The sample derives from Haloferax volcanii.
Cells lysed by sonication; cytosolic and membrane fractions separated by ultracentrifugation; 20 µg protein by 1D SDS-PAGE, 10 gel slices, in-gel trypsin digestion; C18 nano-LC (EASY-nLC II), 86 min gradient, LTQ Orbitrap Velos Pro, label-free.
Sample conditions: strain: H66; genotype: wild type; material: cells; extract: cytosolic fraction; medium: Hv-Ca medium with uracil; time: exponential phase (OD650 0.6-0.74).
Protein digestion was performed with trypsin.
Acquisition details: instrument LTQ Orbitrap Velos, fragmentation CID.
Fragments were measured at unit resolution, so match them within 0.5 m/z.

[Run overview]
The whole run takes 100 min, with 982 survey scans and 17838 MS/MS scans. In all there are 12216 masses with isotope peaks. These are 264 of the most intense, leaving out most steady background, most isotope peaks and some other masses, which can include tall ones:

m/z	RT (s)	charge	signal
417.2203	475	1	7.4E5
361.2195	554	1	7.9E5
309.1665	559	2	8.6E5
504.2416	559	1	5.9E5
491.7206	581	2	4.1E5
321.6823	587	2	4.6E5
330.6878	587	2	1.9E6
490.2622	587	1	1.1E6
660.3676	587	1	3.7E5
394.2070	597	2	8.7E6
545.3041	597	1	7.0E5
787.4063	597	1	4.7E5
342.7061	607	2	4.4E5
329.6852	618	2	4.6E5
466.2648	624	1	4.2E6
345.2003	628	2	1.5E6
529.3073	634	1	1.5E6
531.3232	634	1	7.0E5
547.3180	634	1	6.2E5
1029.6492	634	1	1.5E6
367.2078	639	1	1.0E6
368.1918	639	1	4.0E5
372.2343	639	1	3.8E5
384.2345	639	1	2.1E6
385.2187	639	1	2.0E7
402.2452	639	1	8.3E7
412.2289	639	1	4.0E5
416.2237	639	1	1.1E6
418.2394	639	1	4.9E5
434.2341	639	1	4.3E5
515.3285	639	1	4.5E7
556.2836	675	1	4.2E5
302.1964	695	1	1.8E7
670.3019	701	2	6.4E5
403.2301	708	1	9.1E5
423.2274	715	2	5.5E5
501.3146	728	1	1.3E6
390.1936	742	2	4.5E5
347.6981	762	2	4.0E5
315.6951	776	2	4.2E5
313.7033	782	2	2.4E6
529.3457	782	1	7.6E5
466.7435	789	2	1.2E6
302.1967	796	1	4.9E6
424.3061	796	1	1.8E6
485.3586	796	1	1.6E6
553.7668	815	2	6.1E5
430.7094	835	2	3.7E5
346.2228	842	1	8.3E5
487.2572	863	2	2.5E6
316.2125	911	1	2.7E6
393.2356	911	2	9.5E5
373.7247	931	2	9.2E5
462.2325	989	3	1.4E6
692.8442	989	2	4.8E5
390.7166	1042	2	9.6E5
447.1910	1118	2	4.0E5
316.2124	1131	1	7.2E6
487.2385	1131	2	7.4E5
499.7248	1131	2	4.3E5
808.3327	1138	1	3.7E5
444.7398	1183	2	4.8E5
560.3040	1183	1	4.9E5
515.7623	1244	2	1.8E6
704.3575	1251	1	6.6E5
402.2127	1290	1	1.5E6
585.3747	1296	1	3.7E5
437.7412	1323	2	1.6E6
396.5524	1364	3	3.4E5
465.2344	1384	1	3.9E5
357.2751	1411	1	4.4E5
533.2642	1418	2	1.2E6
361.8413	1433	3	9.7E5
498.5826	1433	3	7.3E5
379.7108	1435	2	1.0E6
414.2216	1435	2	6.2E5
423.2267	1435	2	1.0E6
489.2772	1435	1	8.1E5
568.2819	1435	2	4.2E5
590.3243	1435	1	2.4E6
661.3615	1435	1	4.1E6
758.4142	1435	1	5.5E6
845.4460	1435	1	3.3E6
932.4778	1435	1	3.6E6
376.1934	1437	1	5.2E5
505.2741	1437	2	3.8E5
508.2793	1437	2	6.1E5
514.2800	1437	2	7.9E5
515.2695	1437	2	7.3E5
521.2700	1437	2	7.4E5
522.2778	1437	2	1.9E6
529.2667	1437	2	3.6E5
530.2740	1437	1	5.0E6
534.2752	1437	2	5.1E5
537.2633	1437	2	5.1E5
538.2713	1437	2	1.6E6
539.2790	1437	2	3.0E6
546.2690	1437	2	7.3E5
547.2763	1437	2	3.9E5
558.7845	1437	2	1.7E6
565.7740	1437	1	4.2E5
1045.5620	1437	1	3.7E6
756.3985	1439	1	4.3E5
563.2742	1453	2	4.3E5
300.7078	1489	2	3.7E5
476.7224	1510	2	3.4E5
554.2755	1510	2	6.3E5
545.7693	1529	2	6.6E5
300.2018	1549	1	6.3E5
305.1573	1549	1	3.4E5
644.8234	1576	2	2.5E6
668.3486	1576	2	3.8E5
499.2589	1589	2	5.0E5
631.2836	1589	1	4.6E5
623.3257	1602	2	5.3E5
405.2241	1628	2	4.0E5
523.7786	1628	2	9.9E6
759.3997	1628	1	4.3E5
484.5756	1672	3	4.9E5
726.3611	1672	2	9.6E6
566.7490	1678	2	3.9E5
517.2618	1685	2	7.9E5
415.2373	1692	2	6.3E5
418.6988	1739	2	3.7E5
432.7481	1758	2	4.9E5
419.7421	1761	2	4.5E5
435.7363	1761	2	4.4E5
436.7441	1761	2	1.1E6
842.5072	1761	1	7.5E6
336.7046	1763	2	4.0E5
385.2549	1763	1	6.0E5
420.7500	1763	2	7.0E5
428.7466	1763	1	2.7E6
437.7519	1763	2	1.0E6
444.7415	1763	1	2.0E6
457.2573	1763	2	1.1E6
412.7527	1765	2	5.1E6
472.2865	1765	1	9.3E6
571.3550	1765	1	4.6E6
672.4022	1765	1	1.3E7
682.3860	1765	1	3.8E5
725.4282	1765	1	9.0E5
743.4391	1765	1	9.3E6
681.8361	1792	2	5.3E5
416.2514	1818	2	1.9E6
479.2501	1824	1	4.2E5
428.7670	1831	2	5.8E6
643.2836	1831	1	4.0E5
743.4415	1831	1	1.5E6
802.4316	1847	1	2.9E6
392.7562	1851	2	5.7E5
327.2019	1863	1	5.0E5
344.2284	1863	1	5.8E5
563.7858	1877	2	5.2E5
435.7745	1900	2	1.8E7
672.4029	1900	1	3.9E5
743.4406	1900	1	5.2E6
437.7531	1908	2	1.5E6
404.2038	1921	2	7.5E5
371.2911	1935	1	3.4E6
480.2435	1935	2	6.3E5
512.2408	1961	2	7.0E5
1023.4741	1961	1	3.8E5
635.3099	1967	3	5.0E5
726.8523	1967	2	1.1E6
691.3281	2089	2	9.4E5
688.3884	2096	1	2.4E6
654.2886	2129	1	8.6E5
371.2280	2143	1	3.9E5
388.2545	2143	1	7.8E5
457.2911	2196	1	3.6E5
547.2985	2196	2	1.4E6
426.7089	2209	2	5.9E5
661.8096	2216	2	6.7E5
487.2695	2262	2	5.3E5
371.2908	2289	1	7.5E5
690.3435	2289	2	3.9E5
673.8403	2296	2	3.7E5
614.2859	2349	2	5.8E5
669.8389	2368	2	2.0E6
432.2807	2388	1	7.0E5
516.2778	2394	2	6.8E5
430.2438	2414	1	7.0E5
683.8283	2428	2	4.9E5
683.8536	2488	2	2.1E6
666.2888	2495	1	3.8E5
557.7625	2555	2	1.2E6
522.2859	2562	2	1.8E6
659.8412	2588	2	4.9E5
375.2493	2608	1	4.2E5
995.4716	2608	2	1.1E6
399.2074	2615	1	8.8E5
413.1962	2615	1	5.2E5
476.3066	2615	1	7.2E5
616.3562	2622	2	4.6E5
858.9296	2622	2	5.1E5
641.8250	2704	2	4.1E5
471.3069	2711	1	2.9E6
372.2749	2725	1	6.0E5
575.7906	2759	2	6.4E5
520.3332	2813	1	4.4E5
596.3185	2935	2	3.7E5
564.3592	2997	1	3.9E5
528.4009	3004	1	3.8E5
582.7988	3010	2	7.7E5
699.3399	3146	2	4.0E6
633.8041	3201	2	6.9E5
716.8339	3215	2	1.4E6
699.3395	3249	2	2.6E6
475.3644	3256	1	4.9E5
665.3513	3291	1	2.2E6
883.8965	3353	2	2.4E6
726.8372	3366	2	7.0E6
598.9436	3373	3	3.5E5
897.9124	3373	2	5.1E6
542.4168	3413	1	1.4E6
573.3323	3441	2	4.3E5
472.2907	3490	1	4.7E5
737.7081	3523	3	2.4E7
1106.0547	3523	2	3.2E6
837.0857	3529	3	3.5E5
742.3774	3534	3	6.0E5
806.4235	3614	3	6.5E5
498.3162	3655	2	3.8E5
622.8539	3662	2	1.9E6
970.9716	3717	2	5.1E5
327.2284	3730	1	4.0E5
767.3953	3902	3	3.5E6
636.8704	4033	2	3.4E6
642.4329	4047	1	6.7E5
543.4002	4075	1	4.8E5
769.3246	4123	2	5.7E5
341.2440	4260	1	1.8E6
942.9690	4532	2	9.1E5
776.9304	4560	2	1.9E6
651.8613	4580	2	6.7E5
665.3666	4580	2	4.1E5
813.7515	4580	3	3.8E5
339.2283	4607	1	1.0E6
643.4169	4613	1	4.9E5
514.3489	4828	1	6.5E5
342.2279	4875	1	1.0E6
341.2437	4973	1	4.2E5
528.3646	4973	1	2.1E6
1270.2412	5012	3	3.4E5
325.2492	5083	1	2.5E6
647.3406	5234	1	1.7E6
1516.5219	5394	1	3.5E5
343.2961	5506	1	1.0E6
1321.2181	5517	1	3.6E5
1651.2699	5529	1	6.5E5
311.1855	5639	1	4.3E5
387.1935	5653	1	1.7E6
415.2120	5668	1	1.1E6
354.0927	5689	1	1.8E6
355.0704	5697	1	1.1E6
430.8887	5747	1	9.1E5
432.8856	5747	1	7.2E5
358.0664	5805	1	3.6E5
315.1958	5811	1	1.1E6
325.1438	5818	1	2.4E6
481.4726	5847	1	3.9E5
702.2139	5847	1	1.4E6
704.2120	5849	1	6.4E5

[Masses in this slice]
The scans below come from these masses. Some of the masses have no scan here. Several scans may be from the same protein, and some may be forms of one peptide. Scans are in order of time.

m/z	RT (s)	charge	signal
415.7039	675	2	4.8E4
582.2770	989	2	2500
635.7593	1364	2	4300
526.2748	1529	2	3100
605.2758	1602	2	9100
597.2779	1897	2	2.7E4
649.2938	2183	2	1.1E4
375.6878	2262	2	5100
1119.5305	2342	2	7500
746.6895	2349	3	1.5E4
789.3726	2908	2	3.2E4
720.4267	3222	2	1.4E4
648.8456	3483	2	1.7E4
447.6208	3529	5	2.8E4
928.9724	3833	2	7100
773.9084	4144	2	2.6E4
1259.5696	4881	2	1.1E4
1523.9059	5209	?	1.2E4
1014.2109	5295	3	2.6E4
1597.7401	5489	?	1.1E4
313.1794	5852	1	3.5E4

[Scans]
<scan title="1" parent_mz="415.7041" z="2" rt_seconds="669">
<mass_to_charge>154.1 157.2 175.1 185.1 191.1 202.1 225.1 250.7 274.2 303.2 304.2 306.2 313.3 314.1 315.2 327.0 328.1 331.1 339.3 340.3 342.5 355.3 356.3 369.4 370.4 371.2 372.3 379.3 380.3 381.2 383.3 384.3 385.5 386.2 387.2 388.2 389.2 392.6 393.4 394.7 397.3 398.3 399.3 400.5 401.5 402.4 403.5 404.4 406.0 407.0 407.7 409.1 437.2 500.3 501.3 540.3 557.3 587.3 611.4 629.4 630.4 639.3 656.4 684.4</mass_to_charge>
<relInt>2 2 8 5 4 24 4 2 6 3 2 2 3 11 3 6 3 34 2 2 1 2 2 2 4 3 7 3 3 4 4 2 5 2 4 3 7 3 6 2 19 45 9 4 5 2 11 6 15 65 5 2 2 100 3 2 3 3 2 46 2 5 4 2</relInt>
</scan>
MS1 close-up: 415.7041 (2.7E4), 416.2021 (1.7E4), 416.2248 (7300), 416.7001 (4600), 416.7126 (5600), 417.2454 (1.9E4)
Ranked matches:
1) SNEPEVR - 99%
Protein: Phosphoribosyltransferase (FQA18_15060, A0A558G7V5)
Ions assigned: 500.3 y4, 407.0 precursor-H2O²⁺, 629.4 y5, 331.1 b3, 202.1 b2, 314.1 b3-NH3, 403.5 y3, 175.1 y1, 274.2 y2, 639.3 b6-NH3, 185.1 b2-NH3, 656.4 b6, 557.3 b5, 303.2 a3, 501.3 y4 iso1, 611.4 y5-H2O, 630.4 y5 iso1

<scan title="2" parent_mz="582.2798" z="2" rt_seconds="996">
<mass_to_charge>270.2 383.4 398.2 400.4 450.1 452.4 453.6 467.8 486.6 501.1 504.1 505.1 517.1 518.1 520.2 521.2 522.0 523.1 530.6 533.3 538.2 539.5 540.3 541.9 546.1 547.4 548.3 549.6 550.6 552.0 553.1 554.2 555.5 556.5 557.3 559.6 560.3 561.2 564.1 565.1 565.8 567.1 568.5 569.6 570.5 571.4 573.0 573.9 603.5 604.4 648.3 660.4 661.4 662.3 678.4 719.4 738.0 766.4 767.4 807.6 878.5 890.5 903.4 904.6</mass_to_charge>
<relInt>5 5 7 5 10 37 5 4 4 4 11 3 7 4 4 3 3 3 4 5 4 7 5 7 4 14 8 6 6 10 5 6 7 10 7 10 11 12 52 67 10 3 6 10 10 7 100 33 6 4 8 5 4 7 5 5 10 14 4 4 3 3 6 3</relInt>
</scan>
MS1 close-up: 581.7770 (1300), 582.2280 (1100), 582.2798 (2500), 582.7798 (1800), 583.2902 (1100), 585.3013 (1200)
Ranked matches:
1) MEHYVGTAQK - 98%
Protein: Phosphoribosyltransferase (FQA18_15060, A0A558G7V5)
Ions assigned: 573.0 precursor-H2O²⁺, 452.4 y8²⁺, 766.4 y7, 561.2 b4, 504.1 y5, 398.2 b3, 903.4 y8, 603.5 y6, 660.4 b5, 767.4 y7 iso1, 904.6 y8 iso1, 505.1 y5 iso1

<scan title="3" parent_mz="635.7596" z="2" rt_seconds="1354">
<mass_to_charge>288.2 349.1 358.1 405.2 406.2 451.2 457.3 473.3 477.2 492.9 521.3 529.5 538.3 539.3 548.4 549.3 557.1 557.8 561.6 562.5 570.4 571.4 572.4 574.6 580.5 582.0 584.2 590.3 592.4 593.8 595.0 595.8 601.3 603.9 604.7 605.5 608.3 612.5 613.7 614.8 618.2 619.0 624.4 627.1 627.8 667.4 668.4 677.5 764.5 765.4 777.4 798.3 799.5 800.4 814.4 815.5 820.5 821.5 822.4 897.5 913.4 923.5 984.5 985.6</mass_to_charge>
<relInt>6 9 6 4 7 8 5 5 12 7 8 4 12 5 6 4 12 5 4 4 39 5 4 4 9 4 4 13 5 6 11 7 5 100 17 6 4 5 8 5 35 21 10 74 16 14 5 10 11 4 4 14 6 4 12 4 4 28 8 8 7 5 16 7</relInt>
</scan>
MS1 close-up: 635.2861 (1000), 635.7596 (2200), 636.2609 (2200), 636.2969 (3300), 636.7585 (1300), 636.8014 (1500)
Ranked matches:
1) MPEVM[Oxidation]SEM[Oxidation]ER - 90%
2) M[Oxidation]PEVMSEM[Oxidation]ER - 10%
The site of the modification is ambiguous.
Protein: Phosphoribosyltransferase (FQA18_15060, A0A558G7V5)
Ions assigned (best match): 627.1 precursor-H2O²⁺, 570.4 y9²⁺, 667.4 y5, 814.4 y6, 580.5 y4, 451.2 y3, 913.4 y7, 358.1 b3, 668.4 y5 iso1, 815.5 y6 iso1, 820.5 b7

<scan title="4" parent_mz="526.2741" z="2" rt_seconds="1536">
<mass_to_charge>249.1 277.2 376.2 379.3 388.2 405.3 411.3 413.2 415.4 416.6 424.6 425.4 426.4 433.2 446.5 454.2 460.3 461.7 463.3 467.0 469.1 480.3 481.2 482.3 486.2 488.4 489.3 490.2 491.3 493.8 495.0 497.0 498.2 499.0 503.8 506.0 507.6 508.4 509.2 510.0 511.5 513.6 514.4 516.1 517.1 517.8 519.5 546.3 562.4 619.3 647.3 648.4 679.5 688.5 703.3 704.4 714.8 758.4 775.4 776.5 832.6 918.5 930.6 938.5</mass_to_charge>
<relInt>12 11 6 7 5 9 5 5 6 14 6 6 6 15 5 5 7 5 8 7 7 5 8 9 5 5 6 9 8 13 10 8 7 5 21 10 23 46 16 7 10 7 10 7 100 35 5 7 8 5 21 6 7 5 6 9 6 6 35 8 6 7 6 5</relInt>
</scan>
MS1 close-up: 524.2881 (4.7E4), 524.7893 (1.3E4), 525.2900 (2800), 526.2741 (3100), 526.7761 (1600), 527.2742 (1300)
Ranked matches:
1) IYQTIEER - 99%
Protein: DNA-directed RNA polymerase subunit Rpo1C (rpoA2, A0A558GCB9)
Ions assigned: 517.1 precursor-H2O²⁺, 775.4 y6, 647.3 y5, 433.2 y3, 249.1 a2, 277.2 b2, 405.3 b3, 776.5 y6 iso1, 546.3 y4, 648.4 y5 iso1, 489.3 b4-NH3, 758.4 y6-NH3, 388.2 b3-NH3, 619.3 b5, 938.5 y7

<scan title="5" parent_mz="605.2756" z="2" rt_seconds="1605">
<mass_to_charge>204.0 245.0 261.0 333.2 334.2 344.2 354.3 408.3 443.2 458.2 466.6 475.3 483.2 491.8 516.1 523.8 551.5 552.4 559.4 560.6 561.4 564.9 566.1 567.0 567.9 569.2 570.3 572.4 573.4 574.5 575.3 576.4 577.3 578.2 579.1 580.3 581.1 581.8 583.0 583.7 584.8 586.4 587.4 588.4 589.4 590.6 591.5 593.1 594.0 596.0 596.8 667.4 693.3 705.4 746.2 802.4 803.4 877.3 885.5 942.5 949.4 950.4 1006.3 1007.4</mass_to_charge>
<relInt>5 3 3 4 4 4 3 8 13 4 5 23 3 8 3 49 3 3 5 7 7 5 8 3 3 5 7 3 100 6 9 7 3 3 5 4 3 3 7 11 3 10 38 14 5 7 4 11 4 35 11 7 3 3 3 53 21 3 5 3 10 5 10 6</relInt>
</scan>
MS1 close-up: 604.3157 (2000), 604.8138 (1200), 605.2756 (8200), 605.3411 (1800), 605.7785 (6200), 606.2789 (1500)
Ranked matches:
1) YPM[Oxidation]PEGSVEGK - 99%
Protein: Phosphoribosyltransferase (FQA18_15060, A0A558G7V5)
Ions assigned: 802.4 y8, 523.8 y10²⁺, 596.0 precursor-H2O²⁺, 475.3 y9²⁺, 803.4 y8 iso1, 949.4 y9, 1006.3 b9, 408.3 b3, 1007.4 b9 iso1, 559.4 y6-NH3, 950.4 y9 iso1, 333.2 y3, 705.4 y7, 877.3 b8, 261.0 b2

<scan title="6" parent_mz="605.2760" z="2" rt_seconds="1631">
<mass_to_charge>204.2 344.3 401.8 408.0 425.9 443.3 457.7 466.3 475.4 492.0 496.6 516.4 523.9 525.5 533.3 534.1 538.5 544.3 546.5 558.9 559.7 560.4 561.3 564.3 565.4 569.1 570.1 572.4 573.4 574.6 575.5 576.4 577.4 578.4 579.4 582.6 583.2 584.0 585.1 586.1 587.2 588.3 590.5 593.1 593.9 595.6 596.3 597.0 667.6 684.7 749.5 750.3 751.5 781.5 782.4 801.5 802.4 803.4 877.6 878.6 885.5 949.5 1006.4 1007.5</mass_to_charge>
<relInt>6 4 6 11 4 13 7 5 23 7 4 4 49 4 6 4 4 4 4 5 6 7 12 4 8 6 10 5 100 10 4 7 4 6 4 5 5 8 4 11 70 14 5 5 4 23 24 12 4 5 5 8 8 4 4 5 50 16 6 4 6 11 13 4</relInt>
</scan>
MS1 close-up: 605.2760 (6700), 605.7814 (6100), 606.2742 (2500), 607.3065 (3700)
Same precursor as scan 5 and at about the same time. Recurring here: that scan's b3, b9, y8, y9, y9²⁺ and y10²⁺.
Ranked matches:
1) YPM[Oxidation]PEGSVEGK - 99%
Protein: Phosphoribosyltransferase (FQA18_15060, A0A558G7V5)
Ions assigned: 802.4 y8, 523.9 y10²⁺, 596.3 precursor-H2O²⁺, 475.4 y9²⁺, 803.4 y8 iso1, 1006.4 b9, 408.0 b3, 949.5 y9, 750.3 a7, 576.4 y6, 204.2 y2, 1007.5 b9 iso1, 577.4 y6 iso1

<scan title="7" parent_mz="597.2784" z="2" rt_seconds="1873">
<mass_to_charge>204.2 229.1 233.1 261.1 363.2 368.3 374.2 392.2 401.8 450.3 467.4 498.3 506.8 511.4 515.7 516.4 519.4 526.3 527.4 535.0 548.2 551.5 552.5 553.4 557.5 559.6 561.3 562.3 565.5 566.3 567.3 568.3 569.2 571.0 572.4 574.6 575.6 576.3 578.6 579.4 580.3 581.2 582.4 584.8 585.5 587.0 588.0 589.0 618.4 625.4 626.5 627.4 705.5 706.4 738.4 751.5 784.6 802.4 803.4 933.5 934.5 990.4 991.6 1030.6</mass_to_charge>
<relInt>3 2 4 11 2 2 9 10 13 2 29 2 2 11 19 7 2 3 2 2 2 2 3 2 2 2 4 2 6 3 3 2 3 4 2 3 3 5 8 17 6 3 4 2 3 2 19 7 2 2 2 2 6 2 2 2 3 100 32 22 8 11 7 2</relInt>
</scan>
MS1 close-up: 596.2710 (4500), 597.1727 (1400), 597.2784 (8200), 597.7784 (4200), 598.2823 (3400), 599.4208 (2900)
Compared with scan 5, this peptide measures about 15.99 Da lighter. Shared peaks include that scan's b2 and y8. Moved by the same mass, divided by the ion's charge: scan 5's b3 to 392.2, b9 to 990.4, y9 to 933.5, y9²⁺ to 467.4, y10²⁺ to 515.7.
Ranked matches:
1) YPMPEGSVEGK - 99%
Protein: Phosphoribosyltransferase (FQA18_15060, A0A558G7V5)
Ions assigned: 802.4 y8, 803.4 y8 iso1, 467.4 y9²⁺, 933.5 y9, 515.7 y10²⁺, 401.8 y8²⁺, 261.1 b2, 990.4 b9, 392.2 b3, 374.2 b3-H2O, 934.5 y9 iso1, 991.6 b9 iso1, 576.3 y6, 233.1 a2, 204.2 y2, 1030.6 y10, 519.4 y5

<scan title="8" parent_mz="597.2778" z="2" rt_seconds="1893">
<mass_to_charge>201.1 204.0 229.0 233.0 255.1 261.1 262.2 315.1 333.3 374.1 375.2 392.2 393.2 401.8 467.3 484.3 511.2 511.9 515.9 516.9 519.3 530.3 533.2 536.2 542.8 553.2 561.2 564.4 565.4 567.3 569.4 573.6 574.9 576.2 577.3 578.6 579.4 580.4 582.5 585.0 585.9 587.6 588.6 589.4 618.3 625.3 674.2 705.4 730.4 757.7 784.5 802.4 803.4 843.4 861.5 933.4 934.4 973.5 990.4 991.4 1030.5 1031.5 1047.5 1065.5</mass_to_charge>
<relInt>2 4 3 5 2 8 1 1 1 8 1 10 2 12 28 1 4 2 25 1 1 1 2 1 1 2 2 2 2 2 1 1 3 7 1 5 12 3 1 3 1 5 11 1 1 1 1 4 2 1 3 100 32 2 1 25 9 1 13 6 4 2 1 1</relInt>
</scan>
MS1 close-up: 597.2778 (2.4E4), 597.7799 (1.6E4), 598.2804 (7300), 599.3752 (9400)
The same precursor as scan 7 and at about the same time. Shared peaks include scan 7's y2, y6, y8, y8²⁺, y9, y9²⁺, y10 and y10²⁺.
Ranked matches:
1) YPMPEGSVEGK - 99%
Protein: Phosphoribosyltransferase (FQA18_15060, A0A558G7V5)
Ions assigned: 802.4 y8, 803.4 y8 iso1, 467.3 y9²⁺, 515.9 y10²⁺, 933.4 y9, 990.4 b9, 401.8 y8²⁺, 588.6 precursor-H2O²⁺, 392.2 b3, 934.4 y9 iso1, 261.1 b2, 374.1 b3-H2O, 576.2 y6, 991.4 b9 iso1, 233.0 a2, 204.0 y2, 705.4 y7, 1030.5 y10, 784.5 y8-H2O, 1031.5 y10 iso1, 393.2 b3 iso1, 375.2 b3-H2O iso1, 577.3 y6 iso1

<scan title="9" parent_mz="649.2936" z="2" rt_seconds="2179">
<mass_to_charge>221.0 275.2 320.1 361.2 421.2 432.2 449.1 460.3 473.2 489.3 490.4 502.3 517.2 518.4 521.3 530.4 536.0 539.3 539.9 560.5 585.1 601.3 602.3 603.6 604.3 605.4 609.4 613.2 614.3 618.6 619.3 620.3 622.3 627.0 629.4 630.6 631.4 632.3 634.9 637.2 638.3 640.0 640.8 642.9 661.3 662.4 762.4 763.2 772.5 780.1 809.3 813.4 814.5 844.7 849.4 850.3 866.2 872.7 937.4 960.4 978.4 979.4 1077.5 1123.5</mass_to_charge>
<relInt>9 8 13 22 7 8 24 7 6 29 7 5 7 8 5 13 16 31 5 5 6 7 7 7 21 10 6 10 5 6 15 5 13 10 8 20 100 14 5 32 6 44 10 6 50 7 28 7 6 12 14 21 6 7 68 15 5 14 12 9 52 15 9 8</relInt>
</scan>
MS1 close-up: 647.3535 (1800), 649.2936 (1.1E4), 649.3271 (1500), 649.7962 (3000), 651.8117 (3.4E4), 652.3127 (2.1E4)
Ranked matches:
1) GYVESTGDGAWR - 99%
Protein: Phosphoribosyltransferase (FQA18_15060, A0A558G7V5)
Ions assigned: 849.4 y8, 978.4 y9, 661.3 y6, 640.0 precursor-H2O²⁺, 637.2 b6, 539.3 y10²⁺, 489.3 y4, 762.4 y7, 449.1 b4, 361.2 y2, 604.3 y5, 979.4 y9 iso1, 850.3 y8 iso1, 619.3 b6-H2O, 809.3 b8, 530.4 y10-H2O²⁺, 320.1 b3, 937.4 b10, 605.4 y5 iso1, 221.0 b2, 960.4 y9-H2O, 1077.5 y10, 432.2 y3, 1123.5 b11, 490.4 y4 iso1, 662.4 y6 iso1, 421.2 a4, 763.2 y7 iso1, 609.4 a6, 638.3 b6 iso1, 866.2 b9, 620.3 b6-H2O iso1

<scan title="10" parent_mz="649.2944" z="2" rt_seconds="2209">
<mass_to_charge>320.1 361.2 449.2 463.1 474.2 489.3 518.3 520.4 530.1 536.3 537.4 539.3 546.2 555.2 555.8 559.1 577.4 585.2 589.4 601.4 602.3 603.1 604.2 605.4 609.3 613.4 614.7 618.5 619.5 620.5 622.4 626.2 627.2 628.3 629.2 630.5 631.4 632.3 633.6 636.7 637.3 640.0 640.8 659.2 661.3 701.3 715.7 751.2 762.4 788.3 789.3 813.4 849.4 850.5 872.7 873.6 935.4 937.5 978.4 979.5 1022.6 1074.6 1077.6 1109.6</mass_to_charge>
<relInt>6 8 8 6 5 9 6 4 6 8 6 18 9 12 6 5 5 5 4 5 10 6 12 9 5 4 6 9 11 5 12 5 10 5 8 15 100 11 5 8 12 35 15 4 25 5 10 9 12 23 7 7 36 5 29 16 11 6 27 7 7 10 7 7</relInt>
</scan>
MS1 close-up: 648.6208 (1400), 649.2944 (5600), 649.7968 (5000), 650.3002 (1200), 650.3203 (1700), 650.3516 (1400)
The same precursor as scan 9 and at about the same time. Shared peaks include scan 9's y4, y5, y6, y7, y8, y9, y10 and y10²⁺.
Ranked matches:
1) GYVESTGDGAWR - 99%
Protein: Phosphoribosyltransferase (FQA18_15060, A0A558G7V5)
Ions assigned: 849.4 y8, 640.0 precursor-H2O²⁺, 978.4 y9, 661.3 y6, 539.3 y10²⁺, 762.4 y7, 604.2 y5, 637.3 b6, 489.3 y4, 449.2 b4, 536.3 b5, 361.2 y2, 1077.6 y10, 979.5 y9 iso1, 320.1 b3, 937.5 b10, 518.3 b5-H2O, 850.5 y8 iso1, 609.3 a6

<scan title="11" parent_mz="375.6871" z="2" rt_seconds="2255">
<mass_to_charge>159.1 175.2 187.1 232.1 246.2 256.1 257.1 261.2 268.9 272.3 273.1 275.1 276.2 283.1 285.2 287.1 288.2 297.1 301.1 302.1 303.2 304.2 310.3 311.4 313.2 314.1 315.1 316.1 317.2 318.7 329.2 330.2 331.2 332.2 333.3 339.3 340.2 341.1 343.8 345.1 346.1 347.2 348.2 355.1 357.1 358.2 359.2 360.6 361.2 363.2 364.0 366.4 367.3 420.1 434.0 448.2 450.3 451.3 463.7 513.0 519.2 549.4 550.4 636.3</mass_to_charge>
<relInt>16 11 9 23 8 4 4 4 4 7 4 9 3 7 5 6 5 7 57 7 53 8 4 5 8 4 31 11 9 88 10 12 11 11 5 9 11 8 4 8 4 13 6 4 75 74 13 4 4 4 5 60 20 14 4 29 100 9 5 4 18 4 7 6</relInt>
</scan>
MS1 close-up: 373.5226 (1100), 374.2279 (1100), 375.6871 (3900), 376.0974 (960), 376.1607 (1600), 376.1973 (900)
Ranked matches:
1) GGWFAGR - 99%
Protein: Phosphoribosyltransferase (FQA18_15060, A0A558G7V5)
Ions assigned: 450.3 y4, 318.7 y5²⁺, 366.4 precursor-H2O²⁺, 301.1 b3, 303.2 y3, 448.2 b4, 232.1 y2, 519.2 b5, 159.1 imm(W), 347.2 y6²⁺, 175.2 y1, 451.3 y4 iso1, 283.1 b3-H2O, 636.3 y5, 285.2 y3-H2O

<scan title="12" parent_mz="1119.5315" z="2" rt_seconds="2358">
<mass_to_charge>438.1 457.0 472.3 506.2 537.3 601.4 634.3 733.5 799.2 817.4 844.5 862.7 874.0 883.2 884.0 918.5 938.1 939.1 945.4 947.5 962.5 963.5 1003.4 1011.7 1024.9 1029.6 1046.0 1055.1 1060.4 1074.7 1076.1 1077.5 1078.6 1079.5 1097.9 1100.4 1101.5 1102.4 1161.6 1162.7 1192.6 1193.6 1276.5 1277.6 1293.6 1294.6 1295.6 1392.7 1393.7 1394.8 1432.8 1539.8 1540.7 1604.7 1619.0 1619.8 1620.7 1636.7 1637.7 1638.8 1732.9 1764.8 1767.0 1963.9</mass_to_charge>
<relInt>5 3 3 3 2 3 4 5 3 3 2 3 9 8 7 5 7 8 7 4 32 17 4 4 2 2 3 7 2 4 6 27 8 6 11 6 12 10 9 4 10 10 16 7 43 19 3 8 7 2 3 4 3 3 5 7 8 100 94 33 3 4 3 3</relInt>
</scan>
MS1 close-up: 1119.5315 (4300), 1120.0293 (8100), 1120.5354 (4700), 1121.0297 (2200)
Ranked matches:
1) [Acetyl]-SSEQKPFVTDDTQVQTETR - 99%
Protein: NADH-quinone oxidoreductase subunit B (FQA18_00800, A0A558GFK9)
Ions assigned: 1636.7 y14, 1637.7 y14 iso1, 1293.6 y11, 962.5 y8, 1077.5 y9, 1294.6 y11 iso1, 963.5 y8 iso1, 1276.5 b11, 1192.6 y10, 874.0 y15-H2O²⁺, 1161.6 b10, 1078.6 y9 iso1, 1620.7 y14-NH3 iso1, 1392.7 y12, 1393.7 y12 iso1, 1619.8 y14-NH3, 1055.1 y18²⁺, 1277.6 b11 iso1, 733.5 y6, 1539.8 y13, 634.3 y5, 1162.7 b10 iso1, 1764.8 y15, 1011.7 y17²⁺, 1732.9 b15, 457.0 b4-NH3, 1604.7 b14, 1540.7 y13 iso1, 1046.0 y18-H2O²⁺, 506.2 y4, 1060.4 y9-NH3, 1029.6 b9-NH3, 844.5 y7-NH3

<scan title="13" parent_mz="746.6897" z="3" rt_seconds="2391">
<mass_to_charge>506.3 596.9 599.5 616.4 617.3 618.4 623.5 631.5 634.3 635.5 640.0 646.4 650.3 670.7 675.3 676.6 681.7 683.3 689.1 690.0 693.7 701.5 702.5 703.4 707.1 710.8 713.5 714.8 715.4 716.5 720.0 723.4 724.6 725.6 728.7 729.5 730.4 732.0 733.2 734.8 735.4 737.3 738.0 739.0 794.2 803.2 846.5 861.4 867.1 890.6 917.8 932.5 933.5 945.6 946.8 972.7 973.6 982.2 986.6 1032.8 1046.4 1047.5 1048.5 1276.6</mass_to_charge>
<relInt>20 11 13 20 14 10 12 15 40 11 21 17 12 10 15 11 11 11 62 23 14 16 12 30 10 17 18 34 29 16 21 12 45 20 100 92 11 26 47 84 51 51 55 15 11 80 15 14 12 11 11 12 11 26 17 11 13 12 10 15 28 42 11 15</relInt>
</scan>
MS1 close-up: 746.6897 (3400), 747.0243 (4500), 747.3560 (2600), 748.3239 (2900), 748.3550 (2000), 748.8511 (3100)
The same neutral mass as scan 12, at another charge. The peaks in common include that scan's b11, y4, y5 and y6.
Ranked matches:
1) [Acetyl]-SSEQKPFVTDDTQVQTETR - 98%
Protein: NADH-quinone oxidoreductase subunit B (FQA18_00800, A0A558GFK9)
Ions assigned: 803.2 b14²⁺, 689.1 b12²⁺, 733.2 y6, 634.3 y5, 715.4 y6-H2O, 1046.4 b9, 616.4 y5-H2O, 506.3 y4, 716.5 y6-H2O iso1, 1276.6 b11, 1032.8 b18²⁺, 846.5 b7, 861.4 y7, 982.2 b17²⁺, 867.1 b15²⁺, 635.5 y5 iso1, 917.8 b16²⁺, 596.9 y10²⁺

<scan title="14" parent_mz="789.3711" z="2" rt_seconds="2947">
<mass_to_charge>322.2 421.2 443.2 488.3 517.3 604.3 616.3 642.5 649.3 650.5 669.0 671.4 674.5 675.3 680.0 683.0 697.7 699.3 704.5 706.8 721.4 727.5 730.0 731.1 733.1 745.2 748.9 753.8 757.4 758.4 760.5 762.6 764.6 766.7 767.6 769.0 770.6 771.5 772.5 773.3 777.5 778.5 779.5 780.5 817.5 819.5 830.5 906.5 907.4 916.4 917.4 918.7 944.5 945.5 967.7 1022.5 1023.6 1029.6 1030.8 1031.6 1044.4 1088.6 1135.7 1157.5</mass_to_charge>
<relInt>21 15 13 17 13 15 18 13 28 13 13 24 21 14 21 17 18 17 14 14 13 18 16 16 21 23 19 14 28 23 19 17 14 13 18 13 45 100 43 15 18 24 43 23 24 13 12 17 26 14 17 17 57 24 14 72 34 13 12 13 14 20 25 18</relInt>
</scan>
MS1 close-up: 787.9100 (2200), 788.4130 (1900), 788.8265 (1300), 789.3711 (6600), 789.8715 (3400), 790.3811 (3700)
Ranked matches:
1) LAEEIDEEDLVM[Oxidation]R - 99%
Protein: NADH-quinone oxidoreductase subunit B (FQA18_00800, A0A558GFK9)
Ions assigned: 1022.5 y8, 1023.6 y8 iso1, 649.3 y5, 907.4 y7, 1135.7 y9, 778.5 y6, 671.4 b6, 733.1 y12²⁺, 322.2 y2, 1157.5 b10, 421.2 y3, 1044.4 b9, 443.2 b4, 517.3 y4-NH3, 650.5 y5 iso1

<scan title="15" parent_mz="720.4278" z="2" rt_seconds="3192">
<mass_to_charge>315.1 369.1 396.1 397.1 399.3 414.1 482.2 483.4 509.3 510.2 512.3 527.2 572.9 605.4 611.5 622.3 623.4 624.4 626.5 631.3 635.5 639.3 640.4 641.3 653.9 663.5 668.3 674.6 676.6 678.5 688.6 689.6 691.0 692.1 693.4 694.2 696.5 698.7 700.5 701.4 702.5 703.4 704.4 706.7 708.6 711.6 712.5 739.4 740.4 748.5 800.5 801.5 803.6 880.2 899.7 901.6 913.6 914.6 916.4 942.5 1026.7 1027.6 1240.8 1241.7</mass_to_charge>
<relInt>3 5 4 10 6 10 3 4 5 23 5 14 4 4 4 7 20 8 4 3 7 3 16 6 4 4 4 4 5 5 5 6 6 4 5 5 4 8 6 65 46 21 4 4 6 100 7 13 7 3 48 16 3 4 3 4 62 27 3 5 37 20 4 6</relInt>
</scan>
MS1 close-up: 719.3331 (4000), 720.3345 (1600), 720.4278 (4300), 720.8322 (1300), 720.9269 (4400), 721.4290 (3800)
Ranked matches:
1) QADVIIVPGTIVSK - 90%
Protein: NADH-quinone oxidoreductase subunit B (FQA18_00800, A0A558GFK9)
Ions assigned: 711.6 precursor-H2O²⁺, 701.4 y7, 913.6 y9, 800.5 y8, 1026.7 y10, 914.6 y9 iso1, 510.2 b5-NH3, 1027.6 y10 iso1, 623.4 b6-NH3, 801.5 y8 iso1, 640.4 b6, 527.2 b5, 739.4 b7, 397.1 b4-NH3, 414.1 b4, 624.4 b6-NH3 iso1, 622.3 b6-H2O, 740.4 b7 iso1, 641.3 b6 iso1, 509.3 b5-H2O, 1240.8 y12, 396.1 b4-H2O, 315.1 b3

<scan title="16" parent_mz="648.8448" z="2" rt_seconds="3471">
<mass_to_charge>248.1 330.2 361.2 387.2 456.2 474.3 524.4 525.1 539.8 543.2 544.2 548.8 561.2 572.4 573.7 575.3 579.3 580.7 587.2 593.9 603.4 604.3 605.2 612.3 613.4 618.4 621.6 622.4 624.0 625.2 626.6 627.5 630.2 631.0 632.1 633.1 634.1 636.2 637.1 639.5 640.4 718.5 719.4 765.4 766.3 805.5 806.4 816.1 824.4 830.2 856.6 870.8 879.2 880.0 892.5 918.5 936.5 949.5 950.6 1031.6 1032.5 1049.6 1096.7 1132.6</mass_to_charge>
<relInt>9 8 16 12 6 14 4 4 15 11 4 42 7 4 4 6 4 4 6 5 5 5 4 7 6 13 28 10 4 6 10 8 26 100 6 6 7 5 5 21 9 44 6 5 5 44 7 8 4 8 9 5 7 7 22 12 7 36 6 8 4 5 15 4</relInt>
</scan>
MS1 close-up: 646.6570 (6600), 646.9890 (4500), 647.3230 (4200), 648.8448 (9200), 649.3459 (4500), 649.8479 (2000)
Ranked matches:
1) EAFGSSPFILTK - 99%
Protein: NADH-quinone oxidoreductase subunit B (FQA18_00800, A0A558GFK9)
Ions assigned: 718.5 y6, 805.5 y7, 548.8 y10²⁺, 949.5 y9, 892.5 y8, 361.2 y3, 539.8 y10-H2O²⁺, 1096.7 y10, 474.3 y4, 387.2 b4-H2O, 918.5 b9-H2O, 248.1 y2, 330.2 b3-H2O, 1031.6 b10-H2O, 806.4 y7 iso1, 561.2 b6-H2O, 936.5 b9, 719.4 y6 iso1, 950.6 y9 iso1, 604.3 y5-NH3, 603.4 y5-H2O, 1049.6 b10, 579.3 b6, 1032.5 b10-H2O iso1, 1132.6 b11-H2O

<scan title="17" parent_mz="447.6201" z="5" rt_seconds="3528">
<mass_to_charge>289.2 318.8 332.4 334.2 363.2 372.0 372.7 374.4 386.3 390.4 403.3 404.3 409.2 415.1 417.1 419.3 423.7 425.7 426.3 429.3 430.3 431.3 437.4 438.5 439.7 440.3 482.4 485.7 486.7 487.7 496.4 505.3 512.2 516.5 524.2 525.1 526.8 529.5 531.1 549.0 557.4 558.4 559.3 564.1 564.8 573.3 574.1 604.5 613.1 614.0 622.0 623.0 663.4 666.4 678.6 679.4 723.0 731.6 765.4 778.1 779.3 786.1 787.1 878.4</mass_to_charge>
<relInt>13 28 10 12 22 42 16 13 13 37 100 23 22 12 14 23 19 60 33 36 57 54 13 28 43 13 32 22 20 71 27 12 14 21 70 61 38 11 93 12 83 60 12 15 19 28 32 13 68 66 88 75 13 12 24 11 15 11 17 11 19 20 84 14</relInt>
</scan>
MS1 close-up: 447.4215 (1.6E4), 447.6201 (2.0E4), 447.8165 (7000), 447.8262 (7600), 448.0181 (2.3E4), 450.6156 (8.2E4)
Ranked matches: none found

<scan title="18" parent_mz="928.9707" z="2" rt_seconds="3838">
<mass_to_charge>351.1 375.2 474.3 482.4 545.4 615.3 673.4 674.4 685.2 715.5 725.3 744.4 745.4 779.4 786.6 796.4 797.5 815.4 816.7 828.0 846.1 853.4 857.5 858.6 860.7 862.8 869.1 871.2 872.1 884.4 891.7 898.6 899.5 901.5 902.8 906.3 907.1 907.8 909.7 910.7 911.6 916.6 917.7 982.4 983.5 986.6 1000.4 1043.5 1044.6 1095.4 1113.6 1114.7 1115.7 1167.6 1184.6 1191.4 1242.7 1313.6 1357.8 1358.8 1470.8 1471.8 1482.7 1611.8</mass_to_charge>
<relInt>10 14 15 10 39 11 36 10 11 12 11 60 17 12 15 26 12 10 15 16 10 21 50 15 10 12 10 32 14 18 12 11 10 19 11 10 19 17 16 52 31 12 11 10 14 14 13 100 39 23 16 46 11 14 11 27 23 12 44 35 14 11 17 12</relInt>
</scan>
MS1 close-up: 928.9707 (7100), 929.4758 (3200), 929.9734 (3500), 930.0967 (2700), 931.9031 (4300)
Ranked matches:
1) EGVTLDQAGEIAQAVEAR - 99%
Protein: DNA-directed RNA polymerase subunit Rpo1C (rpoA2, A0A558GCB9)
Ions assigned: 1043.5 y10, 744.4 y7, 857.5 y8, 1114.7 y11, 1357.8 y13, 545.4 y5, 1044.6 y10 iso1, 673.4 y6, 1358.8 y13 iso1, 796.4 b8-H2O, 1242.7 y12, 853.4 b9-H2O, 1482.7 b15, 745.4 y7 iso1, 1113.6 b11, 786.6 y15²⁺ or a8, 858.6 y8 iso1, 474.3 y4, 375.2 y3, 983.5 b10-NH3, 1470.8 y14, 1167.6 b12-NH3, 986.6 y9, 1000.4 b10, 1611.8 b16, 715.5 a7, 1184.6 b12, 1115.7 y11 iso1, 1471.8 y14 iso1, 615.3 b6, 725.3 b7-H2O, 674.4 y6 iso1, 482.4 b5-H2O, 982.4 b10-H2O

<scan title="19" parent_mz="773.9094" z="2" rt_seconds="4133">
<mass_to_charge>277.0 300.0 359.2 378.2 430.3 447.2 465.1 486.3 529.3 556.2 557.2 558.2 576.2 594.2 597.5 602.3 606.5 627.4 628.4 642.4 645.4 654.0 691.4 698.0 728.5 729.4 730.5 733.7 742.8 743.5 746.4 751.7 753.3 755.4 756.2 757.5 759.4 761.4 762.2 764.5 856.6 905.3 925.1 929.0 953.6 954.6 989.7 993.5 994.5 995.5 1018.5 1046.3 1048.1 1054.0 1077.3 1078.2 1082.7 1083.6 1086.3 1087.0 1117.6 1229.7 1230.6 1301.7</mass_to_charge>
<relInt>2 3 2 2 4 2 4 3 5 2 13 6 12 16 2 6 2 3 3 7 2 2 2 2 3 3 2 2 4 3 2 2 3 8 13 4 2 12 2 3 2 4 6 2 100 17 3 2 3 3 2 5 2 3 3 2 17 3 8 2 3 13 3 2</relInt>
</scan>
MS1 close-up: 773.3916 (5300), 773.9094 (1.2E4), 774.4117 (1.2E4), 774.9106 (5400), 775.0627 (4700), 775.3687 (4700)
Ranked matches:
1) TSEFEPDVIVALAR - 98%
Protein: Phosphoribosyltransferase (FQA18_15060, A0A558G7V5)
Ions assigned: 953.6 y9, 1082.7 y10, 954.6 y9 iso1, 594.2 b5, 1229.7 y11, 576.2 b5-H2O, 642.4 y6, 529.3 y5, 430.3 y4, 905.3 b8, 465.1 b4, 300.0 b3-H2O, 1117.6 b10, 1230.6 y11 iso1, 1083.6 y10 iso1, 1018.5 b9, 1301.7 b12, 691.4 b6, 447.2 b4-H2O, 856.6 y8, 359.2 y3

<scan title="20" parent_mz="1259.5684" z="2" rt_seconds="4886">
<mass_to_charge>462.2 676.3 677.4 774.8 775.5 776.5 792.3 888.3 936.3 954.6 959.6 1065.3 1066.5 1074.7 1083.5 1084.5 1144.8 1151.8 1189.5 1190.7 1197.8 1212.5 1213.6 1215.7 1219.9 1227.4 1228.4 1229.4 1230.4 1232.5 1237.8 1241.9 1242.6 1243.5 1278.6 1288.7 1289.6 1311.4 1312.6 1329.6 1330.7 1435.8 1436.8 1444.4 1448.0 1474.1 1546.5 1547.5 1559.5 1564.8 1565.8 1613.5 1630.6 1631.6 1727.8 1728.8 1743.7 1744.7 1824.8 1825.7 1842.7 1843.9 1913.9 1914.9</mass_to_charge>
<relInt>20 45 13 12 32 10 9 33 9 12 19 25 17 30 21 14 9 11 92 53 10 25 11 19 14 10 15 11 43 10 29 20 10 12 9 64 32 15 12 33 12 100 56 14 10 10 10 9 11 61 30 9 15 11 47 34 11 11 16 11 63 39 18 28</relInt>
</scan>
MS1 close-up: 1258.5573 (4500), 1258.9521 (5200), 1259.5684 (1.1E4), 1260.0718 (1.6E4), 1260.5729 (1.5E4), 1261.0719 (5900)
Ranked matches:
1) TDTDATADYEFVDDAIVDVVESK - 99%
Protein: DNA-directed RNA polymerase subunit Rpo1C (rpoA2, A0A558GCB9)
Ions assigned: 1435.8 y13, 1189.5 y11, 1288.7 y12, 1842.7 y16 or b17, 1564.8 y14, 1436.8 y13 iso1, 1190.7 y11 iso1, 1727.8 y15, 676.3 y6 or b7, 1230.4 b11, 1728.8 y15 iso1, 888.3 y8, 1329.6 b12, 1289.6 y12 iso1, 775.5 y7, 1565.8 y14 iso1, 1074.7 y10, 1212.5 b11-H2O, 1065.3 b10-H2O, 1083.5 b10, 462.2 y4, 959.6 y9, 1913.9 y17, 1824.8 b17-H2O or y16-H2O, 1630.6 b15, 1311.4 b12-H2O, 1084.5 b10 iso1, 1444.4 b13, 954.6 b9, 1312.6 b12-H2O iso1, 1330.7 b12 iso1, 1744.7 b16 iso1, 1631.6 b15 iso1, 1559.5 b14, 1151.8 y21²⁺, 1743.7 b16, 1213.6 b11-H2O iso1, 776.5 y7 iso1, 936.3 b9-H2O

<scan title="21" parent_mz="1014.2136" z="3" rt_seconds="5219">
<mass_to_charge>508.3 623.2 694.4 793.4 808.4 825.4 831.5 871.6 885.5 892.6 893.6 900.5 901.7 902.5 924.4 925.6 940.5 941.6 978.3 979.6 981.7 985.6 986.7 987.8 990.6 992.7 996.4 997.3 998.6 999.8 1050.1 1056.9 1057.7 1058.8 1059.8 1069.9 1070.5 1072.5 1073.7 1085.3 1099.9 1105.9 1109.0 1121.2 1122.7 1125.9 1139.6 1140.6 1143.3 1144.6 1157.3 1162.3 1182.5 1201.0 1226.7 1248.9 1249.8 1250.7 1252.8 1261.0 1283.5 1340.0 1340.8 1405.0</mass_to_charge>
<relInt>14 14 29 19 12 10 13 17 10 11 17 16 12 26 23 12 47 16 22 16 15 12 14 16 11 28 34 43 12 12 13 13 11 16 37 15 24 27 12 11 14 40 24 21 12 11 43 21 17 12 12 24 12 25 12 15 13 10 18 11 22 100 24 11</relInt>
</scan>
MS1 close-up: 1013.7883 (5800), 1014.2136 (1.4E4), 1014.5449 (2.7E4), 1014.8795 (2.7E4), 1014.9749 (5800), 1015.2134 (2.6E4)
Ranked matches:
1) ALAGNDVAIVGSGDPNVYALAGLALEILESK - 90%
Protein: Precorrin-3B C(17)-methyltransferase (cobJ, A0A8T5BZC9)
Ions assigned: 1340.0 b28²⁺, 940.5 b20-H2O²⁺, 1105.9 b24²⁺, 694.4 b8-H2O, 1072.5 y10, 902.5 y8, 1162.3 b25²⁺, 924.4 b10, 1283.5 b27²⁺, 1069.9 b23²⁺, 623.2 b7-H2O, 831.5 y7, 998.6 y9-NH3, 808.4 b9-NH3, 1073.7 y10 iso1, 1226.7 b26²⁺, 825.4 b9, 885.5 y8-NH3

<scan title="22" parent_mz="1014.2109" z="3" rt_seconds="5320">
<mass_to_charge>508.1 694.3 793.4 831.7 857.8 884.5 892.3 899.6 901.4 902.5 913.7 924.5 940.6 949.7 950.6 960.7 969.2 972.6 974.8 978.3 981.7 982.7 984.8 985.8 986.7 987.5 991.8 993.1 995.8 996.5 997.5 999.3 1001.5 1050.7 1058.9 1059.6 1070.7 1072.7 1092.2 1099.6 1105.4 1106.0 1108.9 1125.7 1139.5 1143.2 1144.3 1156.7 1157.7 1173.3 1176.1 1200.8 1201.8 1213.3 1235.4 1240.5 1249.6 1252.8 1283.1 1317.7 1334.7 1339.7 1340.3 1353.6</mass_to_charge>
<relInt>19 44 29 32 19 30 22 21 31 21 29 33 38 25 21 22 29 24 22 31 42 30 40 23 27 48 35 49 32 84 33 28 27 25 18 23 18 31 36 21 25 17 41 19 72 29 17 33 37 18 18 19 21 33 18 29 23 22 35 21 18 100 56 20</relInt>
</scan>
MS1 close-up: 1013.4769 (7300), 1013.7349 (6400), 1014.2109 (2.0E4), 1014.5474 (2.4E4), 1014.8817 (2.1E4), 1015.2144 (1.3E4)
The same precursor as scan 21, but 2 min later. Recurring here: scan 21's b10, b24²⁺, b27²⁺, b28²⁺, y7 and y10.
Ranked matches:
1) ALAGNDVAIVGSGDPNVYALAGLALEILESK - 90%
Protein: Precorrin-3B C(17)-methyltransferase (cobJ, A0A8T5BZC9)
Ions assigned: 1339.7 b28²⁺, 987.5 y19²⁺, 981.7 b11, 1108.9 y22²⁺, 940.6 b20-H2O²⁺, 1283.1 b27²⁺, 924.5 b10, 831.7 y7, 1072.7 y10, 901.4 y17²⁺, 982.7 b11 iso1, 1240.5 b14, 949.7 b20²⁺ or y18-H2O²⁺, 857.8 b18²⁺, 1200.8 y24²⁺, 1125.7 b13 or y11-H2O, 1106.0 b24²⁺

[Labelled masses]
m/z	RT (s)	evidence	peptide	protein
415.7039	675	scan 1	SNEPEVR	Phosphoribosyltransferase (A0A558G7V5)
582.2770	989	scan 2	MEHYVGTAQK	Phosphoribosyltransferase (A0A558G7V5)
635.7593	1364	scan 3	MPEVM[Oxidation]SEM[Oxidation]ER (site uncertain)	Phosphoribosyltransferase (A0A558G7V5)
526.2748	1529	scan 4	IYQTIEER	rpoA2
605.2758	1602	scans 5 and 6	YPM[Oxidation]PEGSVEGK	Phosphoribosyltransferase (A0A558G7V5)
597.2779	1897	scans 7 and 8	YPMPEGSVEGK	Phosphoribosyltransferase (A0A558G7V5)
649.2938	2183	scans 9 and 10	GYVESTGDGAWR	Phosphoribosyltransferase (A0A558G7V5)
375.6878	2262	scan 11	GGWFAGR	Phosphoribosyltransferase (A0A558G7V5)
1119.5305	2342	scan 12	[Acetyl]-SSEQKPFVTDDTQVQTETR	NADH-quinone oxidoreductase subunit B (A0A558GFK9)
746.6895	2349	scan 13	[Acetyl]-SSEQKPFVTDDTQVQTETR	NADH-quinone oxidoreductase subunit B (A0A558GFK9)
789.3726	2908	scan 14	LAEEIDEEDLVM[Oxidation]R	NADH-quinone oxidoreductase subunit B (A0A558GFK9)
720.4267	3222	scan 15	QADVIIVPGTIVSK	NADH-quinone oxidoreductase subunit B (A0A558GFK9)
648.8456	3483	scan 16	EAFGSSPFILTK	NADH-quinone oxidoreductase subunit B (A0A558GFK9)
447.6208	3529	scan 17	unknown	-
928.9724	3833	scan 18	EGVTLDQAGEIAQAVEAR	rpoA2
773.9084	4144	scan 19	TSEFEPDVIVALAR	Phosphoribosyltransferase (A0A558G7V5)
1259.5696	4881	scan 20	TDTDATADYEFVDDAIVDVVESK	rpoA2
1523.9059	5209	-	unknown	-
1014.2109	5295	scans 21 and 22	ALAGNDVAIVGSGDPNVYALAGLALEILESK	cobJ
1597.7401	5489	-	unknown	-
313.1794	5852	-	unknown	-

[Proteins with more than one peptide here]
- Scans 1, 2, 3, 5, 6, 7, 8, 9, 10, 11 and 19: 7 peptides of Phosphoribosyltransferase (FQA18_15060, A0A558G7V5). These scans cover residues 31-51, 67-94, 206-215 and 217-228 of its 237 residues.
- Scans 4, 18 and 20: 3 peptides of DNA-directed RNA polymerase subunit Rpo1C (rpoA2, A0A558GCB9). These scans cover residues 2-24 and 34-59 of its 419 residues.
- Scans 12, 13, 14, 15 and 16: 4 peptides of NADH-quinone oxidoreductase subunit B (FQA18_00800, A0A558GFK9). These scans cover residues 2-20, 37-48, 99-112 and 214-226 of its 233 residues.